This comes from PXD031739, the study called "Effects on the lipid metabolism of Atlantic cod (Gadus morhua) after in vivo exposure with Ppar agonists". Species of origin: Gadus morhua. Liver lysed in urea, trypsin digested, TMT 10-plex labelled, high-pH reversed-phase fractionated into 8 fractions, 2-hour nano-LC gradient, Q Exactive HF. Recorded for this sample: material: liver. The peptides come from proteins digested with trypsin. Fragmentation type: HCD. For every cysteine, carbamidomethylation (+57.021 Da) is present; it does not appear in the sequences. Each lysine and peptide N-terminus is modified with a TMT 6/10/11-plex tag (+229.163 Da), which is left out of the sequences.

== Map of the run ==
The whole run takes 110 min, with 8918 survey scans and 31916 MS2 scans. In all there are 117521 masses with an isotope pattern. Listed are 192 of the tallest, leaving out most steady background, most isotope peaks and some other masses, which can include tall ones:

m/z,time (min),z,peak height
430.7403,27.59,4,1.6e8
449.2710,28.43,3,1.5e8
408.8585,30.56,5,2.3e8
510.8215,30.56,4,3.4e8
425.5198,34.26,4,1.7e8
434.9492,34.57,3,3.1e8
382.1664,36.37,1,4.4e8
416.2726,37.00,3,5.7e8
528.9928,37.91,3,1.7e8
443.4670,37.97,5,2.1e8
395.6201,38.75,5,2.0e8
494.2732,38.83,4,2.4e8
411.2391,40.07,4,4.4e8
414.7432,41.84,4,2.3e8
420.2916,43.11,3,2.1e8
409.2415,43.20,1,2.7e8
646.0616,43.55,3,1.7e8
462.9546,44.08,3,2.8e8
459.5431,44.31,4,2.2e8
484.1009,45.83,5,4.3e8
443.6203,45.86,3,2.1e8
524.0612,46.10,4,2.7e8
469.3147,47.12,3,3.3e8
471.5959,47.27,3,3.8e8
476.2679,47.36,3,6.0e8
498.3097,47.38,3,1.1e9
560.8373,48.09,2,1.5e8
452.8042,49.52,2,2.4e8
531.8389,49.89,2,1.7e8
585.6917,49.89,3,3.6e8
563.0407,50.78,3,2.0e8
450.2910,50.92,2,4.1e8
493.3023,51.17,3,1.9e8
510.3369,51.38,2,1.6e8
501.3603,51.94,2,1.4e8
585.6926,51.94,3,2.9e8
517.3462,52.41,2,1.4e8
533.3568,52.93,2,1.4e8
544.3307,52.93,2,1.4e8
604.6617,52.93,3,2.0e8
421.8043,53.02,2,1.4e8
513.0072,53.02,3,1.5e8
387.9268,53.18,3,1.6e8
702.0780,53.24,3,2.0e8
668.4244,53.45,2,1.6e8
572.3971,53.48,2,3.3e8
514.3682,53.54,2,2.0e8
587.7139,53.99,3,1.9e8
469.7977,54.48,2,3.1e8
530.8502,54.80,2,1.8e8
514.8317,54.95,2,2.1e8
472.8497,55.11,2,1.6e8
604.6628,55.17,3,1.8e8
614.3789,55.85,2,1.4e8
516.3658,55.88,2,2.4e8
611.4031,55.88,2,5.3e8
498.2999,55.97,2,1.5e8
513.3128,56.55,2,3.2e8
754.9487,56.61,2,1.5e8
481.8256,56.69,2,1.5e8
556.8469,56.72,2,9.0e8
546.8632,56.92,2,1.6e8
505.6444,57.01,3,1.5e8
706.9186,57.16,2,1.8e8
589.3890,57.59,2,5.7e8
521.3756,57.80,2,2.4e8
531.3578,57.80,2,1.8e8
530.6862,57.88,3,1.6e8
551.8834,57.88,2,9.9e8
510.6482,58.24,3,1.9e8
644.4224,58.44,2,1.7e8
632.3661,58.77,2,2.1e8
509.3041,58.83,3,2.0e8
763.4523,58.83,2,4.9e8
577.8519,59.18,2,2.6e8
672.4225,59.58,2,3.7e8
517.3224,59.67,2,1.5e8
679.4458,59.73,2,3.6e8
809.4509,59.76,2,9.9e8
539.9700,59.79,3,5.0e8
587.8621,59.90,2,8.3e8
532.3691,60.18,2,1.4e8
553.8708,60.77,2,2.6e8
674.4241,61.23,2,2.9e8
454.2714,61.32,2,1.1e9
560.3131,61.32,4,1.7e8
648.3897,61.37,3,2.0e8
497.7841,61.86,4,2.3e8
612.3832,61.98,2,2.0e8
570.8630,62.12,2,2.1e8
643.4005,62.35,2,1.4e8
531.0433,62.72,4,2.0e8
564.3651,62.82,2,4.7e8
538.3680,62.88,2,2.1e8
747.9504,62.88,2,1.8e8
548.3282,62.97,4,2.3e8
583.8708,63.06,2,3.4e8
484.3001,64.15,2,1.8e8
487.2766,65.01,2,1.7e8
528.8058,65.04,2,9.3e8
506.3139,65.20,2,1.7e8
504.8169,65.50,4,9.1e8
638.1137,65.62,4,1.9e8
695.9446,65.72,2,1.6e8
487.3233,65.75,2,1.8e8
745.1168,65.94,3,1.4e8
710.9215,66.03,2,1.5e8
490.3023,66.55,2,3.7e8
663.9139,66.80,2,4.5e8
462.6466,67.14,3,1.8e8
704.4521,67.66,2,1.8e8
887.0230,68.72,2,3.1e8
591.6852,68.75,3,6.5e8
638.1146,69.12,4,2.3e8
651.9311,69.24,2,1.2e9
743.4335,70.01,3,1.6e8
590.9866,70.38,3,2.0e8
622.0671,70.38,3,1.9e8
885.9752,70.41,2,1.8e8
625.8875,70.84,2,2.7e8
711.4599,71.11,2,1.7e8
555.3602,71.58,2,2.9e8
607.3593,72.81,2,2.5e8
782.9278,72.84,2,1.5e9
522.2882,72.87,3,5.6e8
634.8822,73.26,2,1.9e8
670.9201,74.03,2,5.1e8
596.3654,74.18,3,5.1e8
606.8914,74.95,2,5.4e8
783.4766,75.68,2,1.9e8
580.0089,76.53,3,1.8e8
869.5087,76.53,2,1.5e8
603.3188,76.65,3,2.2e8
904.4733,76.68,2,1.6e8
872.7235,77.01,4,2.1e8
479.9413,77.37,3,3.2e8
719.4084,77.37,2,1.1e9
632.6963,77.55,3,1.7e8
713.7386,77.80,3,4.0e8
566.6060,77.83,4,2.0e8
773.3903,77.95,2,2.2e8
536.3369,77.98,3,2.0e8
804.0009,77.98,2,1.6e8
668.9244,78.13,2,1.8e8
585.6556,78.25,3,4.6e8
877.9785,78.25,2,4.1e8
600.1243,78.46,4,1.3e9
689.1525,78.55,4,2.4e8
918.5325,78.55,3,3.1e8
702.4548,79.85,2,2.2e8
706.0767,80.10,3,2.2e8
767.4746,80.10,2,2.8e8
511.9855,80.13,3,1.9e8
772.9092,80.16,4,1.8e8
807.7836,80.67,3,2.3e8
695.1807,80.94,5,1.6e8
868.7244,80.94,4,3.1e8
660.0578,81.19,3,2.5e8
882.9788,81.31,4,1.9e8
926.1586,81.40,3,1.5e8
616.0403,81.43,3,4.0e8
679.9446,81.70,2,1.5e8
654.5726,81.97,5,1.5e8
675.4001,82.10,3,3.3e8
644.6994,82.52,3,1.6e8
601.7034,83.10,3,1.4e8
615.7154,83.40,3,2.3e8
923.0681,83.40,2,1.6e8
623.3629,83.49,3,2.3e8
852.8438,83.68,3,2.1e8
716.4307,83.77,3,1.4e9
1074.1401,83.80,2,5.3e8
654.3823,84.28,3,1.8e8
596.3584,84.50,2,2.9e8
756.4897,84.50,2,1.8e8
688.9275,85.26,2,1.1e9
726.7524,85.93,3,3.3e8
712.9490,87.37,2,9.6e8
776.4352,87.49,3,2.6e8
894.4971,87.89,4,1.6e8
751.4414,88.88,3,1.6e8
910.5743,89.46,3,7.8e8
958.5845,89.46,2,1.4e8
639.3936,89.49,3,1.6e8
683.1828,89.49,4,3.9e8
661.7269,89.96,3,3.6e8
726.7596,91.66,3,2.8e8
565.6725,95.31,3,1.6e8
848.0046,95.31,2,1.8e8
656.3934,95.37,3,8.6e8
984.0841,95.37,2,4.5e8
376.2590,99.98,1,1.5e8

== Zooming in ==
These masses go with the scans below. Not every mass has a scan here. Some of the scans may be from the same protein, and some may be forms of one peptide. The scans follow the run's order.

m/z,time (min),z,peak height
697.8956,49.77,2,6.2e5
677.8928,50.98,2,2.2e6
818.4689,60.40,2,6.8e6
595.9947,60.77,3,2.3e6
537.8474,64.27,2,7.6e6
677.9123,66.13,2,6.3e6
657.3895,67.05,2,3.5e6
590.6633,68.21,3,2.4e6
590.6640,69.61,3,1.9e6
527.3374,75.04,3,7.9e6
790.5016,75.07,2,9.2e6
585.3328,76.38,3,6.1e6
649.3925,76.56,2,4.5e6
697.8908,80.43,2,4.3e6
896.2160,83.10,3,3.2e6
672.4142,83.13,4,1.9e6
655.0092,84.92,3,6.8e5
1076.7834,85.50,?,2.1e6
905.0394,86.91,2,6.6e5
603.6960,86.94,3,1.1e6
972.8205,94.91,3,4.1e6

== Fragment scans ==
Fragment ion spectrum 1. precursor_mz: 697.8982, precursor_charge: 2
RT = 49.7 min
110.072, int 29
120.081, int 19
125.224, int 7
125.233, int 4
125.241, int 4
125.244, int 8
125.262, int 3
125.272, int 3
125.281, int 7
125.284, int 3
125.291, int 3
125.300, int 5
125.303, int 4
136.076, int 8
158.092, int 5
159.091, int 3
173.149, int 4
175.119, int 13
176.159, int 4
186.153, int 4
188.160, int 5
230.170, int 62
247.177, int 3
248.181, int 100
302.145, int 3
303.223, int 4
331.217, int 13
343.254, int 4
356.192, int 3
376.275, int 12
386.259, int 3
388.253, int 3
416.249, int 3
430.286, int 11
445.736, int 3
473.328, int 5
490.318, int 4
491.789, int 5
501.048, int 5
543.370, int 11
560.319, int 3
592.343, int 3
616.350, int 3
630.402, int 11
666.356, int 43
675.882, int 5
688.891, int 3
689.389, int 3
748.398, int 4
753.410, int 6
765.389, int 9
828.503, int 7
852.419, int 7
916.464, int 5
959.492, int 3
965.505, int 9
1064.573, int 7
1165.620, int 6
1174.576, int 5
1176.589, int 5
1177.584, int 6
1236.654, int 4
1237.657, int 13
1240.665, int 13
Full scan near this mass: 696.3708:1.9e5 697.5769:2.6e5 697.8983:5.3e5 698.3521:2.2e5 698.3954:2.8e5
Interpreted peaks:
* 120.08 = immonium F
* 158.09 = y1-NH3
* 175.12 = y1
* 230.17 = cleaved tag
* 302.15 = y3-NH3
* 303.22 = a1
* 331.22 = b1
* 430.29 = b2
* 543.37 = b3
* 630.40 = b4
* 688.89 = precursor-H2O^2
* 689.39 = precursor-NH3^2
* 765.39 = y7
* 828.50 = b6
* 852.42 = y8
* 965.51 = y9
* 1064.57 = y10
Call: TVLSPTFTSGR (confidence 0.80)

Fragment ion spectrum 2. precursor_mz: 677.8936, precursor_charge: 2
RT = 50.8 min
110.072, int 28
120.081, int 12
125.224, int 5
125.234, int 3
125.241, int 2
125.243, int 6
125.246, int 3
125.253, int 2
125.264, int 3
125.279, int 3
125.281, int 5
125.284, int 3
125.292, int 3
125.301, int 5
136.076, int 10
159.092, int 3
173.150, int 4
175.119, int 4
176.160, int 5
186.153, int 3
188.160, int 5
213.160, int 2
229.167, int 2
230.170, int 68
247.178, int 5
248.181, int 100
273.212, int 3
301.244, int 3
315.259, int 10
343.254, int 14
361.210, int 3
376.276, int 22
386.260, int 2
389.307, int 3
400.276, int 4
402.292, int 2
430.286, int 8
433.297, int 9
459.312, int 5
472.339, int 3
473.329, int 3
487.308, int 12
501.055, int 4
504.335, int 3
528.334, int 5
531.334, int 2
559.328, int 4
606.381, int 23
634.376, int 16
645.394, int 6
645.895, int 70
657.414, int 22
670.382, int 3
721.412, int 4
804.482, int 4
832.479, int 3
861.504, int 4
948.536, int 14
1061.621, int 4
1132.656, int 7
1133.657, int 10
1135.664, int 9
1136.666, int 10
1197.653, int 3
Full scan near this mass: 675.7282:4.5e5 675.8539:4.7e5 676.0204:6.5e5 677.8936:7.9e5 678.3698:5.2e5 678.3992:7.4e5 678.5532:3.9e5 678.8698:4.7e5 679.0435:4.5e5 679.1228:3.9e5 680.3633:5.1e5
Interpreted peaks:
* 120.08 = immonium F
* 230.17 = cleaved tag
* 315.26 = a1
* 343.25 = b1
* 361.21 = y4^2
* 376.28 = y1
* 402.29 = a2
* 430.29 = b2
* 459.31 = a3
* 487.31 = b3
* 606.38 = a4
* 634.38 = b4
* 645.90 = precursor-CH4SO^2
* 657.41 = y4-CH4SO
* 721.41 = y4
* 804.48 = a6
* 832.48 = b6
* 861.50 = y6-CH4SO
* 948.54 = y7-CH4SO
Call: ISGFPTM[Oxidation]K (confidence 0.98)

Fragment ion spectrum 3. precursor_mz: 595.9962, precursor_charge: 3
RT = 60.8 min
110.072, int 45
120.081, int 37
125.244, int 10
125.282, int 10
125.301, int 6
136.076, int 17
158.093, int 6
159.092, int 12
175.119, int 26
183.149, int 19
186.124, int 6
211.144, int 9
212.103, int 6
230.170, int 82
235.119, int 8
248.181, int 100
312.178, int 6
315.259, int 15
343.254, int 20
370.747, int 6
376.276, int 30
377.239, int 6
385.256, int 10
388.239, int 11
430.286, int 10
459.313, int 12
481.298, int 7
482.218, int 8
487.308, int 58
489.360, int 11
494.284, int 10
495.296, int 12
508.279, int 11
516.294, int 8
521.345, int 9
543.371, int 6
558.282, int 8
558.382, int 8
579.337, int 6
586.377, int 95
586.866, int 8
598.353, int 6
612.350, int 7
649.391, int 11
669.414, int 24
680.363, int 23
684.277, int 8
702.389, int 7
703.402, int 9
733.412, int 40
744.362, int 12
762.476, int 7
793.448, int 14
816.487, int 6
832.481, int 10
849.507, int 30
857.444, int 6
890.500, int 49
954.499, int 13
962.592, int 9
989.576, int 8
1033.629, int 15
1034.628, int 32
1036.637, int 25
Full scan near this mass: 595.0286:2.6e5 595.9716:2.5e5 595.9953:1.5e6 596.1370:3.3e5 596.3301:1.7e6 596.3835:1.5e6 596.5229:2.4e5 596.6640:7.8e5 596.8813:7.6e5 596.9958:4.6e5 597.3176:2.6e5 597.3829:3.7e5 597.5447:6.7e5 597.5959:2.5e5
Interpreted peaks:
* 110.07 = immonium H
* 158.09 = y1-NH3
* 159.09 = immonium W
* 175.12 = y1
* 230.17 = cleaved tag
* 312.18 = y2
* 388.24 = b2
* 459.31 = a3
* 487.31 = b3
* 494.28 = y4-CH4SO
* 558.28 = y4
* 558.38 = a4
* 586.38 = b4
* 669.41 = b5-CH4SO
* 680.36 = y5-CH4SO
* 733.41 = b5
* 744.36 = y5
* 793.45 = y6-CH4SO
* 832.48 = b6
* 857.44 = y6
* 890.50 = y7-CH4SO
* 954.50 = y7
Call: GTVVM[Oxidation]VPLWVM[Oxidation]HR (confidence 0.99)

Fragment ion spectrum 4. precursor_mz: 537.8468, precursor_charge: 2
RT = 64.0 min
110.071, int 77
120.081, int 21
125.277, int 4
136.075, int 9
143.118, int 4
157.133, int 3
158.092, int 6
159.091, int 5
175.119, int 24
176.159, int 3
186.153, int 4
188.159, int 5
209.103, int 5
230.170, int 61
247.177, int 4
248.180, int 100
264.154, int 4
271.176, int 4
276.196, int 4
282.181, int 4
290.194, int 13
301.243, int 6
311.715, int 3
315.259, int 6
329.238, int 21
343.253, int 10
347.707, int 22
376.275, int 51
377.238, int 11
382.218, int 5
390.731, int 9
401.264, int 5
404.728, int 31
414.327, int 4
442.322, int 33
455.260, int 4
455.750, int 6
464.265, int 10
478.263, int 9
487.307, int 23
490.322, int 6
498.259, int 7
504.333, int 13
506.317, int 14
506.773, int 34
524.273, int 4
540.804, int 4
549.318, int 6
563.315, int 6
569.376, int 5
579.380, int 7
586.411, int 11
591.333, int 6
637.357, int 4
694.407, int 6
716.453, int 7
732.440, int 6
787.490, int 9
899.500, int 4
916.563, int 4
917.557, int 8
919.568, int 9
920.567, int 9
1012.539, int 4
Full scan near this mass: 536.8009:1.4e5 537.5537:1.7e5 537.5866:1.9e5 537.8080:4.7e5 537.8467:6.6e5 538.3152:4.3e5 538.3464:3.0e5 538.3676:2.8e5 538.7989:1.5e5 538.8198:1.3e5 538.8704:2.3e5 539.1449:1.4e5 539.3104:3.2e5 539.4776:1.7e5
Interpreted peaks:
* 136.08 = immonium Y
* 158.09 = y1-NH3
* 175.12 = y1
* 230.17 = cleaved tag
* 271.18 = y2-NH3
* 315.26 = a1
* 343.25 = b1
* 506.32 = b2
* 569.38 = y5
* 716.45 = b4
* 732.44 = y6
* 787.49 = b5
Call: LYPLALR (confidence 0.50); else LYPIALR (confidence 0.20)
I/L variants: identical fragment masses.

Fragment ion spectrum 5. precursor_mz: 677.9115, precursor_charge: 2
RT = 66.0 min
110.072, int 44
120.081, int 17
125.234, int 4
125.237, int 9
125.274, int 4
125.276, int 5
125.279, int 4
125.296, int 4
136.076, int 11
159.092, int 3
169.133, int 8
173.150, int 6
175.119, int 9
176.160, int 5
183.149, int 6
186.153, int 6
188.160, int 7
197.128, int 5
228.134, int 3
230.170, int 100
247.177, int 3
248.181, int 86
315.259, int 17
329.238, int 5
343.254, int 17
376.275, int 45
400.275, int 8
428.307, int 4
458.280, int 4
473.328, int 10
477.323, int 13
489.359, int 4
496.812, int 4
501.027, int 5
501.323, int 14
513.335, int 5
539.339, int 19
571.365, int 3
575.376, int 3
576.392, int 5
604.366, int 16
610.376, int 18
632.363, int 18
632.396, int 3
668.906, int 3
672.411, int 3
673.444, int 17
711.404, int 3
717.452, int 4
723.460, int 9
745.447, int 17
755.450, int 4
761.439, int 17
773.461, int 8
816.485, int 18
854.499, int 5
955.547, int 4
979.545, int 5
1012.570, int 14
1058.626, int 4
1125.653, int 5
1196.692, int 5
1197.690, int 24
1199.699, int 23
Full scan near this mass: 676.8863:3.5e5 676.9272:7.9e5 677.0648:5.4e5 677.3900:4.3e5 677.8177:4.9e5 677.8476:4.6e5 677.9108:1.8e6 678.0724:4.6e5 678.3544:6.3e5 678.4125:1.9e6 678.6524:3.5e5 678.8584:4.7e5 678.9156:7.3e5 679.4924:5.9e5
Interpreted peaks:
* 136.08 = immonium Y
* 230.17 = cleaved tag
* 315.26 = a1
* 343.25 = b1
* 376.28 = y1
* 400.28 = b2
* 473.33 = a3
* 501.32 = b3
* 539.34 = y2
* 604.37 = a4
* 610.38 = y3
* 632.36 = b4
* 668.91 = precursor-H2O^2
* 717.45 = a5
* 723.46 = y4
* 745.45 = b5
* 816.49 = b6
* 854.50 = y5
* 955.55 = y6
* 979.55 = b7
* 1012.57 = y7
Call: LGTMLAYK (confidence 0.99)

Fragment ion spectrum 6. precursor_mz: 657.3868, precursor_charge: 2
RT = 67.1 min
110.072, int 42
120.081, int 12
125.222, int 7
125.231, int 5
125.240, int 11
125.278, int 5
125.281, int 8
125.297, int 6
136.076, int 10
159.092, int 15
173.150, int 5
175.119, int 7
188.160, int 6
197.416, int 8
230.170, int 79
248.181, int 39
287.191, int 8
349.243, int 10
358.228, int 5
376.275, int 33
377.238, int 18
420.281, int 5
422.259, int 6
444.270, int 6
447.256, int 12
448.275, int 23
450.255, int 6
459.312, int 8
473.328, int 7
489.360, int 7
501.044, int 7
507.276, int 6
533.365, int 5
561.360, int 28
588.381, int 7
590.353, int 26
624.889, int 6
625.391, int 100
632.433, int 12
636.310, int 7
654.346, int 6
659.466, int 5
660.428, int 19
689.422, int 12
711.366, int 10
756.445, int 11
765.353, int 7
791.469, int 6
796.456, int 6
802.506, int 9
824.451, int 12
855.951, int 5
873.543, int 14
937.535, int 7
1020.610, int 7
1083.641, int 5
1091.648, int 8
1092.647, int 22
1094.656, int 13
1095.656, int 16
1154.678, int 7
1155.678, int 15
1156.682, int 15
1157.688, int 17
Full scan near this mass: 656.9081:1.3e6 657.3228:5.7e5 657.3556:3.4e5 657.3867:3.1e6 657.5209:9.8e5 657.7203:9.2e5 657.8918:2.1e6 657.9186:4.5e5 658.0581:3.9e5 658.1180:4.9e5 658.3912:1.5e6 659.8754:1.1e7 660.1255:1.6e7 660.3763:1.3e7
Interpreted peaks:
* 120.08 = immonium F
* 230.17 = cleaved tag
* 349.24 = a1
* 376.28 = y1
* 377.24 = b1
* 420.28 = a2
* 448.28 = b2
* 459.31 = y2-CH4SO
* 533.37 = a3
* 561.36 = b3
* 590.35 = y3-CH4SO
* 625.39 = precursor-CH4SO^2
* 632.43 = a4
* 654.35 = y3
* 660.43 = b4
* 689.42 = y4-CH4SO
* 791.47 = b5
* 802.51 = y5-CH4SO
* 873.54 = y6-CH4SO
* 937.54 = y6
Call: FALVMM[Oxidation]K (confidence 0.80); else FALVM[Oxidation]MK (confidence 0.05)
The doubt is over which residue is modified.
Likely co-fragmented peptide: GYGFGLIK [z=2] - b2 450.26, y2 489.36, b3 507.28, y4 659.47, b5 711.37, b6 824.45

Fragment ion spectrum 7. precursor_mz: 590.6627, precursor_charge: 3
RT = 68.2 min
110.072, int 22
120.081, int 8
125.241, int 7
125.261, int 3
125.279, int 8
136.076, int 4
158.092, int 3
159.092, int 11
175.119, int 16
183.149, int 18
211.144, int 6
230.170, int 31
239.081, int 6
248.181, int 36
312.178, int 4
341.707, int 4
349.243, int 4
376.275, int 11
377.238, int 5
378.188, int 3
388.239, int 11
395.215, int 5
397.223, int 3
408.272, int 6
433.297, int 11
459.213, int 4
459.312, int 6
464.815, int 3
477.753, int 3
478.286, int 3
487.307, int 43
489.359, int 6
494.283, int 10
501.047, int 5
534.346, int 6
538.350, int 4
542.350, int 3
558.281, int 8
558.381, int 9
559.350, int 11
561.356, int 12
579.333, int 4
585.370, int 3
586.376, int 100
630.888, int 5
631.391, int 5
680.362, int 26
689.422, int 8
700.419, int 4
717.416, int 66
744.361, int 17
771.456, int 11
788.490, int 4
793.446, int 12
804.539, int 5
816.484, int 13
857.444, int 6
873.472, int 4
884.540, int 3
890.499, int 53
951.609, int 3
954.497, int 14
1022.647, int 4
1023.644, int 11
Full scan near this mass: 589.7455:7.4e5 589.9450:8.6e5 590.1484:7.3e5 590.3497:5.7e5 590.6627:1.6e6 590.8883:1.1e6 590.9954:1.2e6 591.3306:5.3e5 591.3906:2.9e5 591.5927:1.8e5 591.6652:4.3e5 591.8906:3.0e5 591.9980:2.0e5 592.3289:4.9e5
Relative to scan 3, this peptide measures about 16.00 Da lighter. The peaks in common include scan 3's b3, b4, y1, y2, y4, y5, y6 and y7. Moved by the same mass: that scan's b5 to 717.42, b6 to 816.48.
Interpreted peaks:
* 110.07 = immonium H
* 158.09 = y1-NH3
* 159.09 = immonium W
* 175.12 = y1
* 183.15 = internal PL-CO
* 211.14 = internal PL
* 230.17 = cleaved tag
* 312.18 = y2
* 388.24 = b2
* 395.22 = y3-CH4SO
* 397.22 = internal PLW
* 459.21 = y3
* 459.31 = a3
* 477.75 = y7^2
* 487.31 = b3
* 494.28 = y4-CH4SO
* 558.28 = y4
* 558.38 = a4
* 586.38 = b4
* 680.36 = y5-CH4SO
* 689.42 = a5
* 717.42 = b5
* 744.36 = y5
* 788.49 = a6
* 793.45 = y6-CH4SO
* 816.48 = b6
* 857.44 = y6
* 890.50 = y7-CH4SO
* 954.50 = y7
Call: GTVVMVPLWVM[Oxidation]HR (confidence 0.99)

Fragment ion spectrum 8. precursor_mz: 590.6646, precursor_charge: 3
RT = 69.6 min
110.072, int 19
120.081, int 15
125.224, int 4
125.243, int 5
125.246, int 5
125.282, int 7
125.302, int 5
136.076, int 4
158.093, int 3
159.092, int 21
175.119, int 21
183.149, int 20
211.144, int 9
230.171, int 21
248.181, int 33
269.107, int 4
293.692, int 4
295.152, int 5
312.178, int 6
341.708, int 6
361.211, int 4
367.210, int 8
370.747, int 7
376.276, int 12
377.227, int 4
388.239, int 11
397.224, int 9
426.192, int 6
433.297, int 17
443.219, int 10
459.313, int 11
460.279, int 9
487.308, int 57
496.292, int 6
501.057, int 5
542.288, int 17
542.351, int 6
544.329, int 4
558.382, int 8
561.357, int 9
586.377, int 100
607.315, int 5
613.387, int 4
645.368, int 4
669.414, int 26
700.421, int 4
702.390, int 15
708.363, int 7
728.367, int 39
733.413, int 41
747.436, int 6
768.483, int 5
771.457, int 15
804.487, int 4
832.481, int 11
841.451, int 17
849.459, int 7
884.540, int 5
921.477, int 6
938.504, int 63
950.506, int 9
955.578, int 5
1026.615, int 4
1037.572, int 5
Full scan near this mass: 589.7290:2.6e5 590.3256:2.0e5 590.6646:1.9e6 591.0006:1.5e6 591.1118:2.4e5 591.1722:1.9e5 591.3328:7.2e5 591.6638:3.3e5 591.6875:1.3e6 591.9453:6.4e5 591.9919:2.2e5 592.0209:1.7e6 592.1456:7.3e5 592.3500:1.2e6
Same precursor as scan 7. A modification may sit on another residue here, which would move the fragments between the two sites. Shared peaks include scan 7's b2, b3, b4, y1 and y2.
Interpreted peaks:
* 110.07 = immonium H
* 158.09 = y1-NH3
* 159.09 = immonium W
* 175.12 = y1
* 183.15 = internal PL-CO
* 211.14 = internal PL
* 230.17 = cleaved tag
* 269.11 = internal MH
* 295.15 = y2-NH3
* 312.18 = y2
* 388.24 = b2
* 397.22 = internal PLW
* 426.19 = y3-NH3
* 443.22 = y3
* 459.31 = a3
* 487.31 = b3
* 496.29 = internal VPLW
* 542.29 = y4
* 558.38 = a4
* 586.38 = b4
* 669.41 = b5-CH4SO
* 728.37 = y5
* 733.41 = b5
* 768.48 = b6-CH4SO
* 804.49 = a6
* 832.48 = b6
* 841.45 = y6
* 921.48 = y7-NH3
* 938.50 = y7
* 1037.57 = y8
Call: GTVVM[Oxidation]VPLWVMHR (confidence 0.99)
Likely co-fragmented peptide: M[Oxidation]VMTLTFGGIQATR [z=3] - b3 607.32, y6 645.37, y7 702.39, b4 708.36, y8 849.46, y9 950.51

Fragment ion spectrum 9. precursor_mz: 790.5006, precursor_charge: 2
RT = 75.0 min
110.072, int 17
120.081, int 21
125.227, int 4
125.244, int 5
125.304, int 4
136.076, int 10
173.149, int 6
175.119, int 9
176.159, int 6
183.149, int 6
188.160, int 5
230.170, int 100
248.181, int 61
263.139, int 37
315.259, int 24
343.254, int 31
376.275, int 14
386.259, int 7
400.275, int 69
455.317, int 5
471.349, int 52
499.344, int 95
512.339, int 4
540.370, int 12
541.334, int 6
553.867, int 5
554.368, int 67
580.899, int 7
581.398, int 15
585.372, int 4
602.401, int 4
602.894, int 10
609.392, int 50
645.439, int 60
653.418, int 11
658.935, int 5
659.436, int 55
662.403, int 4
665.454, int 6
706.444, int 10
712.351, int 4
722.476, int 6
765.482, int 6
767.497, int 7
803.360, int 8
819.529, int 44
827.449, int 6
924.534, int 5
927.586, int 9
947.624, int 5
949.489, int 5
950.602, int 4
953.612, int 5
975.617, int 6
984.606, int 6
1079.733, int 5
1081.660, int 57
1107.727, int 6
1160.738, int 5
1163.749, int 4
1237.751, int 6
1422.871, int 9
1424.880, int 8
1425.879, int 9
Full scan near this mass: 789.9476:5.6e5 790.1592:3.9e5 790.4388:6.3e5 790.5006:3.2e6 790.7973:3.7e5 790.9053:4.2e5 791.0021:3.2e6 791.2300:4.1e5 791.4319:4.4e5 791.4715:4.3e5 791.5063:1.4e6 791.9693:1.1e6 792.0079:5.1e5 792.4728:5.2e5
Interpreted peaks:
* 120.08 = immonium F
* 230.17 = cleaved tag
* 263.14 = y2
* 315.26 = a1
* 343.25 = b1
* 400.28 = b2
* 455.32 = internal PK
* 471.35 = a3
* 499.34 = b3
* 512.34 = internal GPK
* 541.33 = y8^2
* 554.37 = b7^2
* 602.89 = b8^2
* 609.39 = internal PGPK
* 653.42 = b5
* 659.44 = b9^2
* 665.45 = internal PKPI
* 706.44 = internal PGPKP
* 819.53 = internal PGPKPI
* 927.59 = y6
* 984.61 = y7
* 1079.73 = a7
* 1081.66 = y8
* 1107.73 = b7
* 1237.75 = y10
Call: IGVPGPKPIPF (confidence 0.99)

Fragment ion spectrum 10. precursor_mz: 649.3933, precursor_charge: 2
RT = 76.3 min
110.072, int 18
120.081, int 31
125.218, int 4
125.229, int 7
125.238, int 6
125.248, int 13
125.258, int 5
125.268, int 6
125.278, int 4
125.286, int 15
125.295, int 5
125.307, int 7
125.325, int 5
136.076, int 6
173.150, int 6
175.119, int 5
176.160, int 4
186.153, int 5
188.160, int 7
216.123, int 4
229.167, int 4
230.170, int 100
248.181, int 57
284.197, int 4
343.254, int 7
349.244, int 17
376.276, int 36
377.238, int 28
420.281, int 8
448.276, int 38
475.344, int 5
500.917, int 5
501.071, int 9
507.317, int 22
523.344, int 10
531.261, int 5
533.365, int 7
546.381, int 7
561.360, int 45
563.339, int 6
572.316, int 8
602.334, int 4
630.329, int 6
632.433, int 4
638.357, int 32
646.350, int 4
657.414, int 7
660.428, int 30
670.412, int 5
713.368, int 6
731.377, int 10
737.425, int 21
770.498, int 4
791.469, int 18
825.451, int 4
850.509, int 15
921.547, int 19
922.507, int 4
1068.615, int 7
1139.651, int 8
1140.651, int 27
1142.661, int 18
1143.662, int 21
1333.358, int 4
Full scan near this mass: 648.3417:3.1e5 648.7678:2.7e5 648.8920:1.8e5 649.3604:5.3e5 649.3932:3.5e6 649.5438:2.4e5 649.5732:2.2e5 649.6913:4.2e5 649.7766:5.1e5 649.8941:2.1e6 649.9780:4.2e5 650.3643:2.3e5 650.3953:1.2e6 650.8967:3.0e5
Interpreted peaks:
* 120.08 = immonium F
* 230.17 = cleaved tag
* 284.20 = internal ALV
* 349.24 = a1
* 376.28 = y1
* 377.24 = b1
* 420.28 = a2
* 448.28 = b2
* 507.32 = y2
* 533.37 = a3
* 561.36 = b3
* 632.43 = a4
* 638.36 = y3
* 660.43 = b4
* 737.43 = y4
* 791.47 = b5
* 850.51 = y5
* 921.55 = y6
* 922.51 = b6
Call: FALVMMK (confidence 0.99)

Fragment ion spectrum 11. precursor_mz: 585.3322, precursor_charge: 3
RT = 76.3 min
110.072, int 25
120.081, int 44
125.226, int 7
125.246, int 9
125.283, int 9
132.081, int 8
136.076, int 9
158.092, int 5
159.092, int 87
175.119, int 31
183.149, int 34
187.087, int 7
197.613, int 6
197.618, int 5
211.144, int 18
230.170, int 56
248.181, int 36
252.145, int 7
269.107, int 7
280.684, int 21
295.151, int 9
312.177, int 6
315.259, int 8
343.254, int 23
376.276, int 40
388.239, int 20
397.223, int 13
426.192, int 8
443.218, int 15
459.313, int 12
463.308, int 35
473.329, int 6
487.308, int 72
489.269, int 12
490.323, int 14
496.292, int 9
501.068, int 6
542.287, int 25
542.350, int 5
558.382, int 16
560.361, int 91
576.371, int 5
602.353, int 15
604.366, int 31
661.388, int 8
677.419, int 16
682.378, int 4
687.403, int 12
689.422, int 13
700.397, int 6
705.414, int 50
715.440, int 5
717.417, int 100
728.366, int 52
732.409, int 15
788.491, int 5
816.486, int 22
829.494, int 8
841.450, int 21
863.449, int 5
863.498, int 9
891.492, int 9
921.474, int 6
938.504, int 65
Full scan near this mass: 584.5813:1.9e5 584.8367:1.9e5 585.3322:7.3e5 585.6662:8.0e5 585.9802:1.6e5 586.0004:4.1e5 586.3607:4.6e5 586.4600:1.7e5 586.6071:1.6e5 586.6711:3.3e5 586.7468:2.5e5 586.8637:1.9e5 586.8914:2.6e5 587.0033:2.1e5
Against scan 7, this peptide measures about 15.99 Da lighter. Recurring here: that scan's b2, b3, b5, b6, y1 and y2. Shifted by that mass: scan 7's y3 to 443.22, y4 to 542.29, y5 to 728.37, y6 to 841.45, y7 to 938.50.
Interpreted peaks:
* 110.07 = immonium H
* 158.09 = y1-NH3
* 159.09 = immonium W
* 175.12 = y1
* 183.15 = internal PL-CO
* 211.14 = internal PL
* 230.17 = cleaved tag
* 269.11 = internal MH
* 295.15 = y2-NH3
* 312.18 = y2
* 388.24 = b2
* 397.22 = internal PLW
* 426.19 = y3-NH3
* 443.22 = y3
* 459.31 = a3
* 487.31 = b3
* 496.29 = internal VPLW
* 542.29 = y4
* 689.42 = a5
* 717.42 = b5
* 728.37 = y5
* 788.49 = a6
* 816.49 = b6
* 841.45 = y6
* 921.47 = y7-NH3
* 938.50 = y7
Call: GTVVMVPLWVMHR (confidence 0.99)

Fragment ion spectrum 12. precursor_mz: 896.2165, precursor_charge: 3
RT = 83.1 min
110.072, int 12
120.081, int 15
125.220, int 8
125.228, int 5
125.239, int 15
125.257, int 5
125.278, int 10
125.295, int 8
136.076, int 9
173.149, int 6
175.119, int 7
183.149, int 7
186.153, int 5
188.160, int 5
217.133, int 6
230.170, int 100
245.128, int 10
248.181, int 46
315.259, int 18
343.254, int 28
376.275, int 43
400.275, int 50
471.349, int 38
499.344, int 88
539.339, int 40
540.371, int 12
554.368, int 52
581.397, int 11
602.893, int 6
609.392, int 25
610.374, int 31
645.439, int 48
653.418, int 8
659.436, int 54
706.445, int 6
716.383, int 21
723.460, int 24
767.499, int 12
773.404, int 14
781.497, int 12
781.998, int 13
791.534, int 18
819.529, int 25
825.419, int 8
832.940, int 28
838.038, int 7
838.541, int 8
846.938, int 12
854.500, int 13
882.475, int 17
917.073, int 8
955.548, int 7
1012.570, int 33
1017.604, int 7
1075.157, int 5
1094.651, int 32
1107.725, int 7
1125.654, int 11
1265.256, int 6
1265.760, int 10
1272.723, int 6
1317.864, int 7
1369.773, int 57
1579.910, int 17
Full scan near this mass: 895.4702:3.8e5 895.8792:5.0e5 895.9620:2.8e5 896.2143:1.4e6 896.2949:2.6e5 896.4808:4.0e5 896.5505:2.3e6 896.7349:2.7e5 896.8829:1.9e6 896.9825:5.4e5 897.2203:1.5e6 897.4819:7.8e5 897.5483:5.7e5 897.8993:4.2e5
Relative to scan 9, the neutral mass is about 1106.64 Da heavier. The peaks in common include scan 9's b1, b2, b3, b5, b7, b7^2, b8^2 and b9^2. Shifted by that mass, divided by the ion's charge: scan 9's y2 to 1369.77 (y10 here), y8^2 to 1094.65 (y16^2 here).
Interpreted peaks:
* 120.08 = immonium F
* 136.08 = immonium Y
* 217.13 = internal PF-CO
* 230.17 = cleaved tag
* 245.13 = internal PF
* 315.26 = a1
* 343.25 = b1
* 376.28 = y1
* 400.28 = b2
* 471.35 = a3
* 499.34 = b3
* 539.34 = y2
* 554.37 = b7^2
* 602.89 = b8^2
* 609.39 = internal PGPK
* 610.37 = y3
* 653.42 = b5
* 659.44 = b9^2
* 706.45 = internal PGPKP
* 723.46 = y4
* 781.50 = b11^2
* 782.00 = b11^2 isotope
* 819.53 = internal PGPKPI
* 838.04 = b12^2
* 838.54 = b12^2 isotope
* 854.50 = y5
* 917.07 = b14^2
* 955.55 = y6
* 1012.57 = y7
* 1094.65 = y16^2
* 1107.73 = b7
* 1125.65 = y8
* 1272.72 = y9
* 1317.86 = b9
* 1369.77 = y10
* 1579.91 = y12
Call: IGVPGPKPIPFLGTMLAYK (confidence 0.99)

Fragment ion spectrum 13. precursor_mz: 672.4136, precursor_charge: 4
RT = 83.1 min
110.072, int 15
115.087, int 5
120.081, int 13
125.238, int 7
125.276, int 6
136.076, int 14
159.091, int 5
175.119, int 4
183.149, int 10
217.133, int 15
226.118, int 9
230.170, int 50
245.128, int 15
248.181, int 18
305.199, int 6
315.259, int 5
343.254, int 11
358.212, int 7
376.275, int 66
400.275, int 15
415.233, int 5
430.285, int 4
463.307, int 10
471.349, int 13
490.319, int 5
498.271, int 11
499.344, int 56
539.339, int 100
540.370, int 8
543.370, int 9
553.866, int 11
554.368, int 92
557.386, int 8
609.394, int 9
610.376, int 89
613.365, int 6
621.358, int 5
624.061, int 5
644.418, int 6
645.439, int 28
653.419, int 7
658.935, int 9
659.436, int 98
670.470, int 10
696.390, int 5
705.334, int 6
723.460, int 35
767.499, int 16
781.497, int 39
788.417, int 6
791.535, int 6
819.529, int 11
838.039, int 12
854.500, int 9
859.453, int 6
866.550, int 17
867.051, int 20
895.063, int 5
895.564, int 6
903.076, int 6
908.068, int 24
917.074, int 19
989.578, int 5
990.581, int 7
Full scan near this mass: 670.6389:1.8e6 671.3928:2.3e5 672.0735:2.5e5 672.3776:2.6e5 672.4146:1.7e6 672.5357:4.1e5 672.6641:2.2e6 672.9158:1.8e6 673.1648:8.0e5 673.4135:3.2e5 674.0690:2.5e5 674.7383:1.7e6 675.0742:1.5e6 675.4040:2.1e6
Same neutral mass as scan 12, at another charge and at about the same time. Recurring here: scan 12's b11^2, b12^2, b14^2, y1, y2, y3, y4 and y5.
Interpreted peaks:
* 120.08 = immonium F
* 136.08 = immonium Y
* 217.13 = internal PF-CO
* 230.17 = cleaved tag
* 245.13 = internal PF
* 315.26 = a1
* 343.25 = b1
* 358.21 = internal IPF
* 376.28 = y1
* 400.28 = b2
* 415.23 = internal PFLG
* 471.35 = a3
* 498.27 = y7-NH3^2
* 499.34 = b3
* 539.34 = y2
* 554.37 = b7^2
* 609.39 = internal PGPK
* 610.38 = y3
* 653.42 = b5
* 659.44 = b9^2
* 723.46 = y4
* 781.50 = b11^2
* 819.53 = internal PGPKPI
* 838.04 = b12^2
* 854.50 = y5
* 866.55 = b13^2
* 867.05 = b13^2 isotope
* 908.07 = b14-H2O^2
* 917.07 = b14^2
Call: IGVPGPKPIPFLGTMLAYK (confidence 0.99)

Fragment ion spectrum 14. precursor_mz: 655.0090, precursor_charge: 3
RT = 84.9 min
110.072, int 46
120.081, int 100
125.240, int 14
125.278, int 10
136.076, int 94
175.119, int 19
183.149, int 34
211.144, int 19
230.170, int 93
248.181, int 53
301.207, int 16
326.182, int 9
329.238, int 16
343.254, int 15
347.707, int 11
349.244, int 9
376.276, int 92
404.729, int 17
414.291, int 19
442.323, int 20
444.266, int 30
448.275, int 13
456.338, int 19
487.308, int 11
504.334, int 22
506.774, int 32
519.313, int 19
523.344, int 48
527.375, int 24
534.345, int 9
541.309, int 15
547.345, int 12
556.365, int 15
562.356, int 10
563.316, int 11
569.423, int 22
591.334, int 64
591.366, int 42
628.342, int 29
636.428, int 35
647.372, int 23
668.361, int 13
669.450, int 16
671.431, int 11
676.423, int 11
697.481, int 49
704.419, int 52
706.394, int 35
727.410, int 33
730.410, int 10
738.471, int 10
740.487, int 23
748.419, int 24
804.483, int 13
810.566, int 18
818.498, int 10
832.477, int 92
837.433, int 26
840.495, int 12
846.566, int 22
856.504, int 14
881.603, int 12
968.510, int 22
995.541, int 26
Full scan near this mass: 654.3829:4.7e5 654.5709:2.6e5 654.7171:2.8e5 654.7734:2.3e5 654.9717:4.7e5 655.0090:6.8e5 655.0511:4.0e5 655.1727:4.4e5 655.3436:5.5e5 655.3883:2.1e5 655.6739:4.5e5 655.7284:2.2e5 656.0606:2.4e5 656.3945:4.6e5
Interpreted peaks:
* 120.08 = immonium F
* 136.08 = immonium Y
* 230.17 = cleaved tag
* 329.24 = b1
* 376.28 = y1
* 444.27 = b2
* 487.31 = y2-NH3
* 504.33 = y2
* 591.33 = b3
* 591.37 = y3
* 676.42 = a4
* 704.42 = b4
* 706.39 = y4
* 804.48 = a5
* 832.48 = b5
* 837.43 = y5
* 995.54 = b6
Call: VDFLQYMMDSQK (confidence 0.99)

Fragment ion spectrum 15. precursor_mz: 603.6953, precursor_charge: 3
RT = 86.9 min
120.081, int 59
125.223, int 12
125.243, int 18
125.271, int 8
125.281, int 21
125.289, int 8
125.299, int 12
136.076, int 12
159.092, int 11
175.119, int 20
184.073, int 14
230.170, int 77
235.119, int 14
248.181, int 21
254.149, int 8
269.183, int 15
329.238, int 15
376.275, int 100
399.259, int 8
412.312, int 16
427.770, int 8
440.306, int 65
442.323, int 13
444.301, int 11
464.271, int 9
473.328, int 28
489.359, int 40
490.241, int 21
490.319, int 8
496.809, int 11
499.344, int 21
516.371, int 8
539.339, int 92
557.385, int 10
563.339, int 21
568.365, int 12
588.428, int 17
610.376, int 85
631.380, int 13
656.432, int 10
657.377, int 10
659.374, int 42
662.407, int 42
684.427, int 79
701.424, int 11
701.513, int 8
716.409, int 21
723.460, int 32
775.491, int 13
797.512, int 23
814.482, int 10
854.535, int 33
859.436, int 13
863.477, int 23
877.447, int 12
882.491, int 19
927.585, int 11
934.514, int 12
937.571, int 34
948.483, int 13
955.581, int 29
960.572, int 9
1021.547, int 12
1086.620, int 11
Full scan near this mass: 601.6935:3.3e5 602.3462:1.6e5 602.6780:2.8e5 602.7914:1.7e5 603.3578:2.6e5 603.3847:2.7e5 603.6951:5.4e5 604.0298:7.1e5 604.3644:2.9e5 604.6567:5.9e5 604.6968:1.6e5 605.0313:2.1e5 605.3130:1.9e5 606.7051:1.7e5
Compared with scan 5, the neutral mass is about 454.26 Da heavier. Shared peaks include scan 5's y1, y2, y3 and y4. Moved by the same mass: that scan's b1 to 797.51 (b5 here), b2 to 854.54 (b6 here), b3 to 955.58 (b7 here), b4 to 1086.62 (b8 here).
Interpreted peaks:
* 120.08 = immonium F
* 136.08 = immonium Y
* 230.17 = cleaved tag
* 376.28 = y1
* 412.31 = a2
* 440.31 = b2
* 539.34 = y2
* 610.38 = y3
* 656.43 = a4
* 684.43 = b4
* 723.46 = y4
* 797.51 = b5
* 854.54 = b6
* 927.59 = a7
* 937.57 = b7-H2O
* 955.58 = b7
* 1086.62 = b8
Call: PIPFLGTMLAYK (confidence 0.99)

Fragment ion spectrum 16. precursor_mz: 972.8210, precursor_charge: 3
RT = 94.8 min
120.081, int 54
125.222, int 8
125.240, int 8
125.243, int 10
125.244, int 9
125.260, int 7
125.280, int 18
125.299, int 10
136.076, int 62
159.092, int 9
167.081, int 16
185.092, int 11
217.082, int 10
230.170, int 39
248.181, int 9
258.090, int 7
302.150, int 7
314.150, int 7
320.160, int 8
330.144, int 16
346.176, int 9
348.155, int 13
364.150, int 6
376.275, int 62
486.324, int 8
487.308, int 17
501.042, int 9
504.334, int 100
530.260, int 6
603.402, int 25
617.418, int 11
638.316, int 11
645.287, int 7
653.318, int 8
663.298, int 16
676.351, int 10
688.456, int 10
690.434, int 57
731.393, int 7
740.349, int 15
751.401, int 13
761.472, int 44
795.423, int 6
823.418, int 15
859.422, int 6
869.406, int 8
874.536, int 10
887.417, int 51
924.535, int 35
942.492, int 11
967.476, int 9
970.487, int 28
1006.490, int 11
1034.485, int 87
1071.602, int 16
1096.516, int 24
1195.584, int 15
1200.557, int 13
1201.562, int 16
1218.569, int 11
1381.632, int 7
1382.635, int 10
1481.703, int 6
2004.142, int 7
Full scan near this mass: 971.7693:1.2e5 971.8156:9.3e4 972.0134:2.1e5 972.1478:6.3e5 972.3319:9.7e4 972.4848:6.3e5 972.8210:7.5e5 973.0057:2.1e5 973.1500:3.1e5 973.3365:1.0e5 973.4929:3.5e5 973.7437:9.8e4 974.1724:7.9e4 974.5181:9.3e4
Interpreted peaks:
* 120.08 = immonium F
* 136.08 = immonium Y
* 167.08 = internal PS-H2O
* 185.09 = internal PS
* 217.08 = internal TD
* 230.17 = cleaved tag
* 330.14 = internal PSY-H2O
* 348.16 = internal PSY
* 364.15 = internal EFS
* 376.28 = y1
* 486.32 = y2-H2O
* 487.31 = y2-NH3
* 504.33 = y2
* 603.40 = y3
* 653.32 = b3
* 663.30 = internal PSYVTD
* 676.35 = b4-CH4SO
* 690.43 = y4
* 740.35 = b4
* 761.47 = y5
* 823.42 = b5-CH4SO
* 859.42 = a5
* 869.41 = b5-H2O
* 887.42 = b5
* 924.54 = y6
* 970.49 = b6-CH4SO
* 1006.49 = a6
* 1034.49 = b6
* 1071.60 = y7
* 1200.56 = b8-H2O
* 1201.56 = b8-H2O isotope
* 1218.57 = b8
* 1381.63 = b9
* 1382.64 = b9 isotope
Call: M[Oxidation]EFSFFPSYVTDFFYASVQK with an M+2 precursor (confidence 0.99)

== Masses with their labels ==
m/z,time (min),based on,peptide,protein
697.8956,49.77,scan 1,TVLSPTFTSGR (uncertain),"FOXK1, if the peptide is right"
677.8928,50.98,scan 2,ISGFPTM[Oxidation]K,PDIA5
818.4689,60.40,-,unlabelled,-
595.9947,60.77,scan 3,GTVVM[Oxidation]VPLWVM[Oxidation]HR,FOXK1
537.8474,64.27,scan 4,LYPLALR (uncertain),"FOXK1, if the peptide is right"
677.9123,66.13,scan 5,LGTMLAYK,FOXK1
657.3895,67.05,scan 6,FALVMM[Oxidation]K (site uncertain),FOXK1
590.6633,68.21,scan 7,GTVVMVPLWVM[Oxidation]HR,FOXK1
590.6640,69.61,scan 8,GTVVM[Oxidation]VPLWVMHR,FOXK1
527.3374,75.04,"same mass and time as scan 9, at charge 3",IGVPGPKPIPF,FOXK1
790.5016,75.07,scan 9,IGVPGPKPIPF,FOXK1
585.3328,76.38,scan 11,GTVVMVPLWVMHR,FOXK1
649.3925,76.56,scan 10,FALVMMK,FOXK1
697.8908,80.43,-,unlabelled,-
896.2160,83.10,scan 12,IGVPGPKPIPFLGTMLAYK,FOXK1
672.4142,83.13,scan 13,IGVPGPKPIPFLGTMLAYK,FOXK1
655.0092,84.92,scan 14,VDFLQYMMDSQK,FOXK1
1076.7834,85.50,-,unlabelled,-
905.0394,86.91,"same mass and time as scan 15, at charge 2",PIPFLGTMLAYK,FOXK1
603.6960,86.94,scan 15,PIPFLGTMLAYK,FOXK1
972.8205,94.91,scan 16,M[Oxidation]EFSFFPSYVTDFFYASVQK with an M+2 precursor,FOXK1

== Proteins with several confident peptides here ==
- Scans 3, 5, 6, 7, 8, 9, 10, 11, 12, 13, 14, 15 and 16: 8 peptides of Cytochrome P450 3A (FOXK1, A0A8C4Z7K3). These scans cover residues 36-54, 237-256, 271-282, 397-409 and 453-459 of its 506 residues. Scans 1 and 4 may belong here too.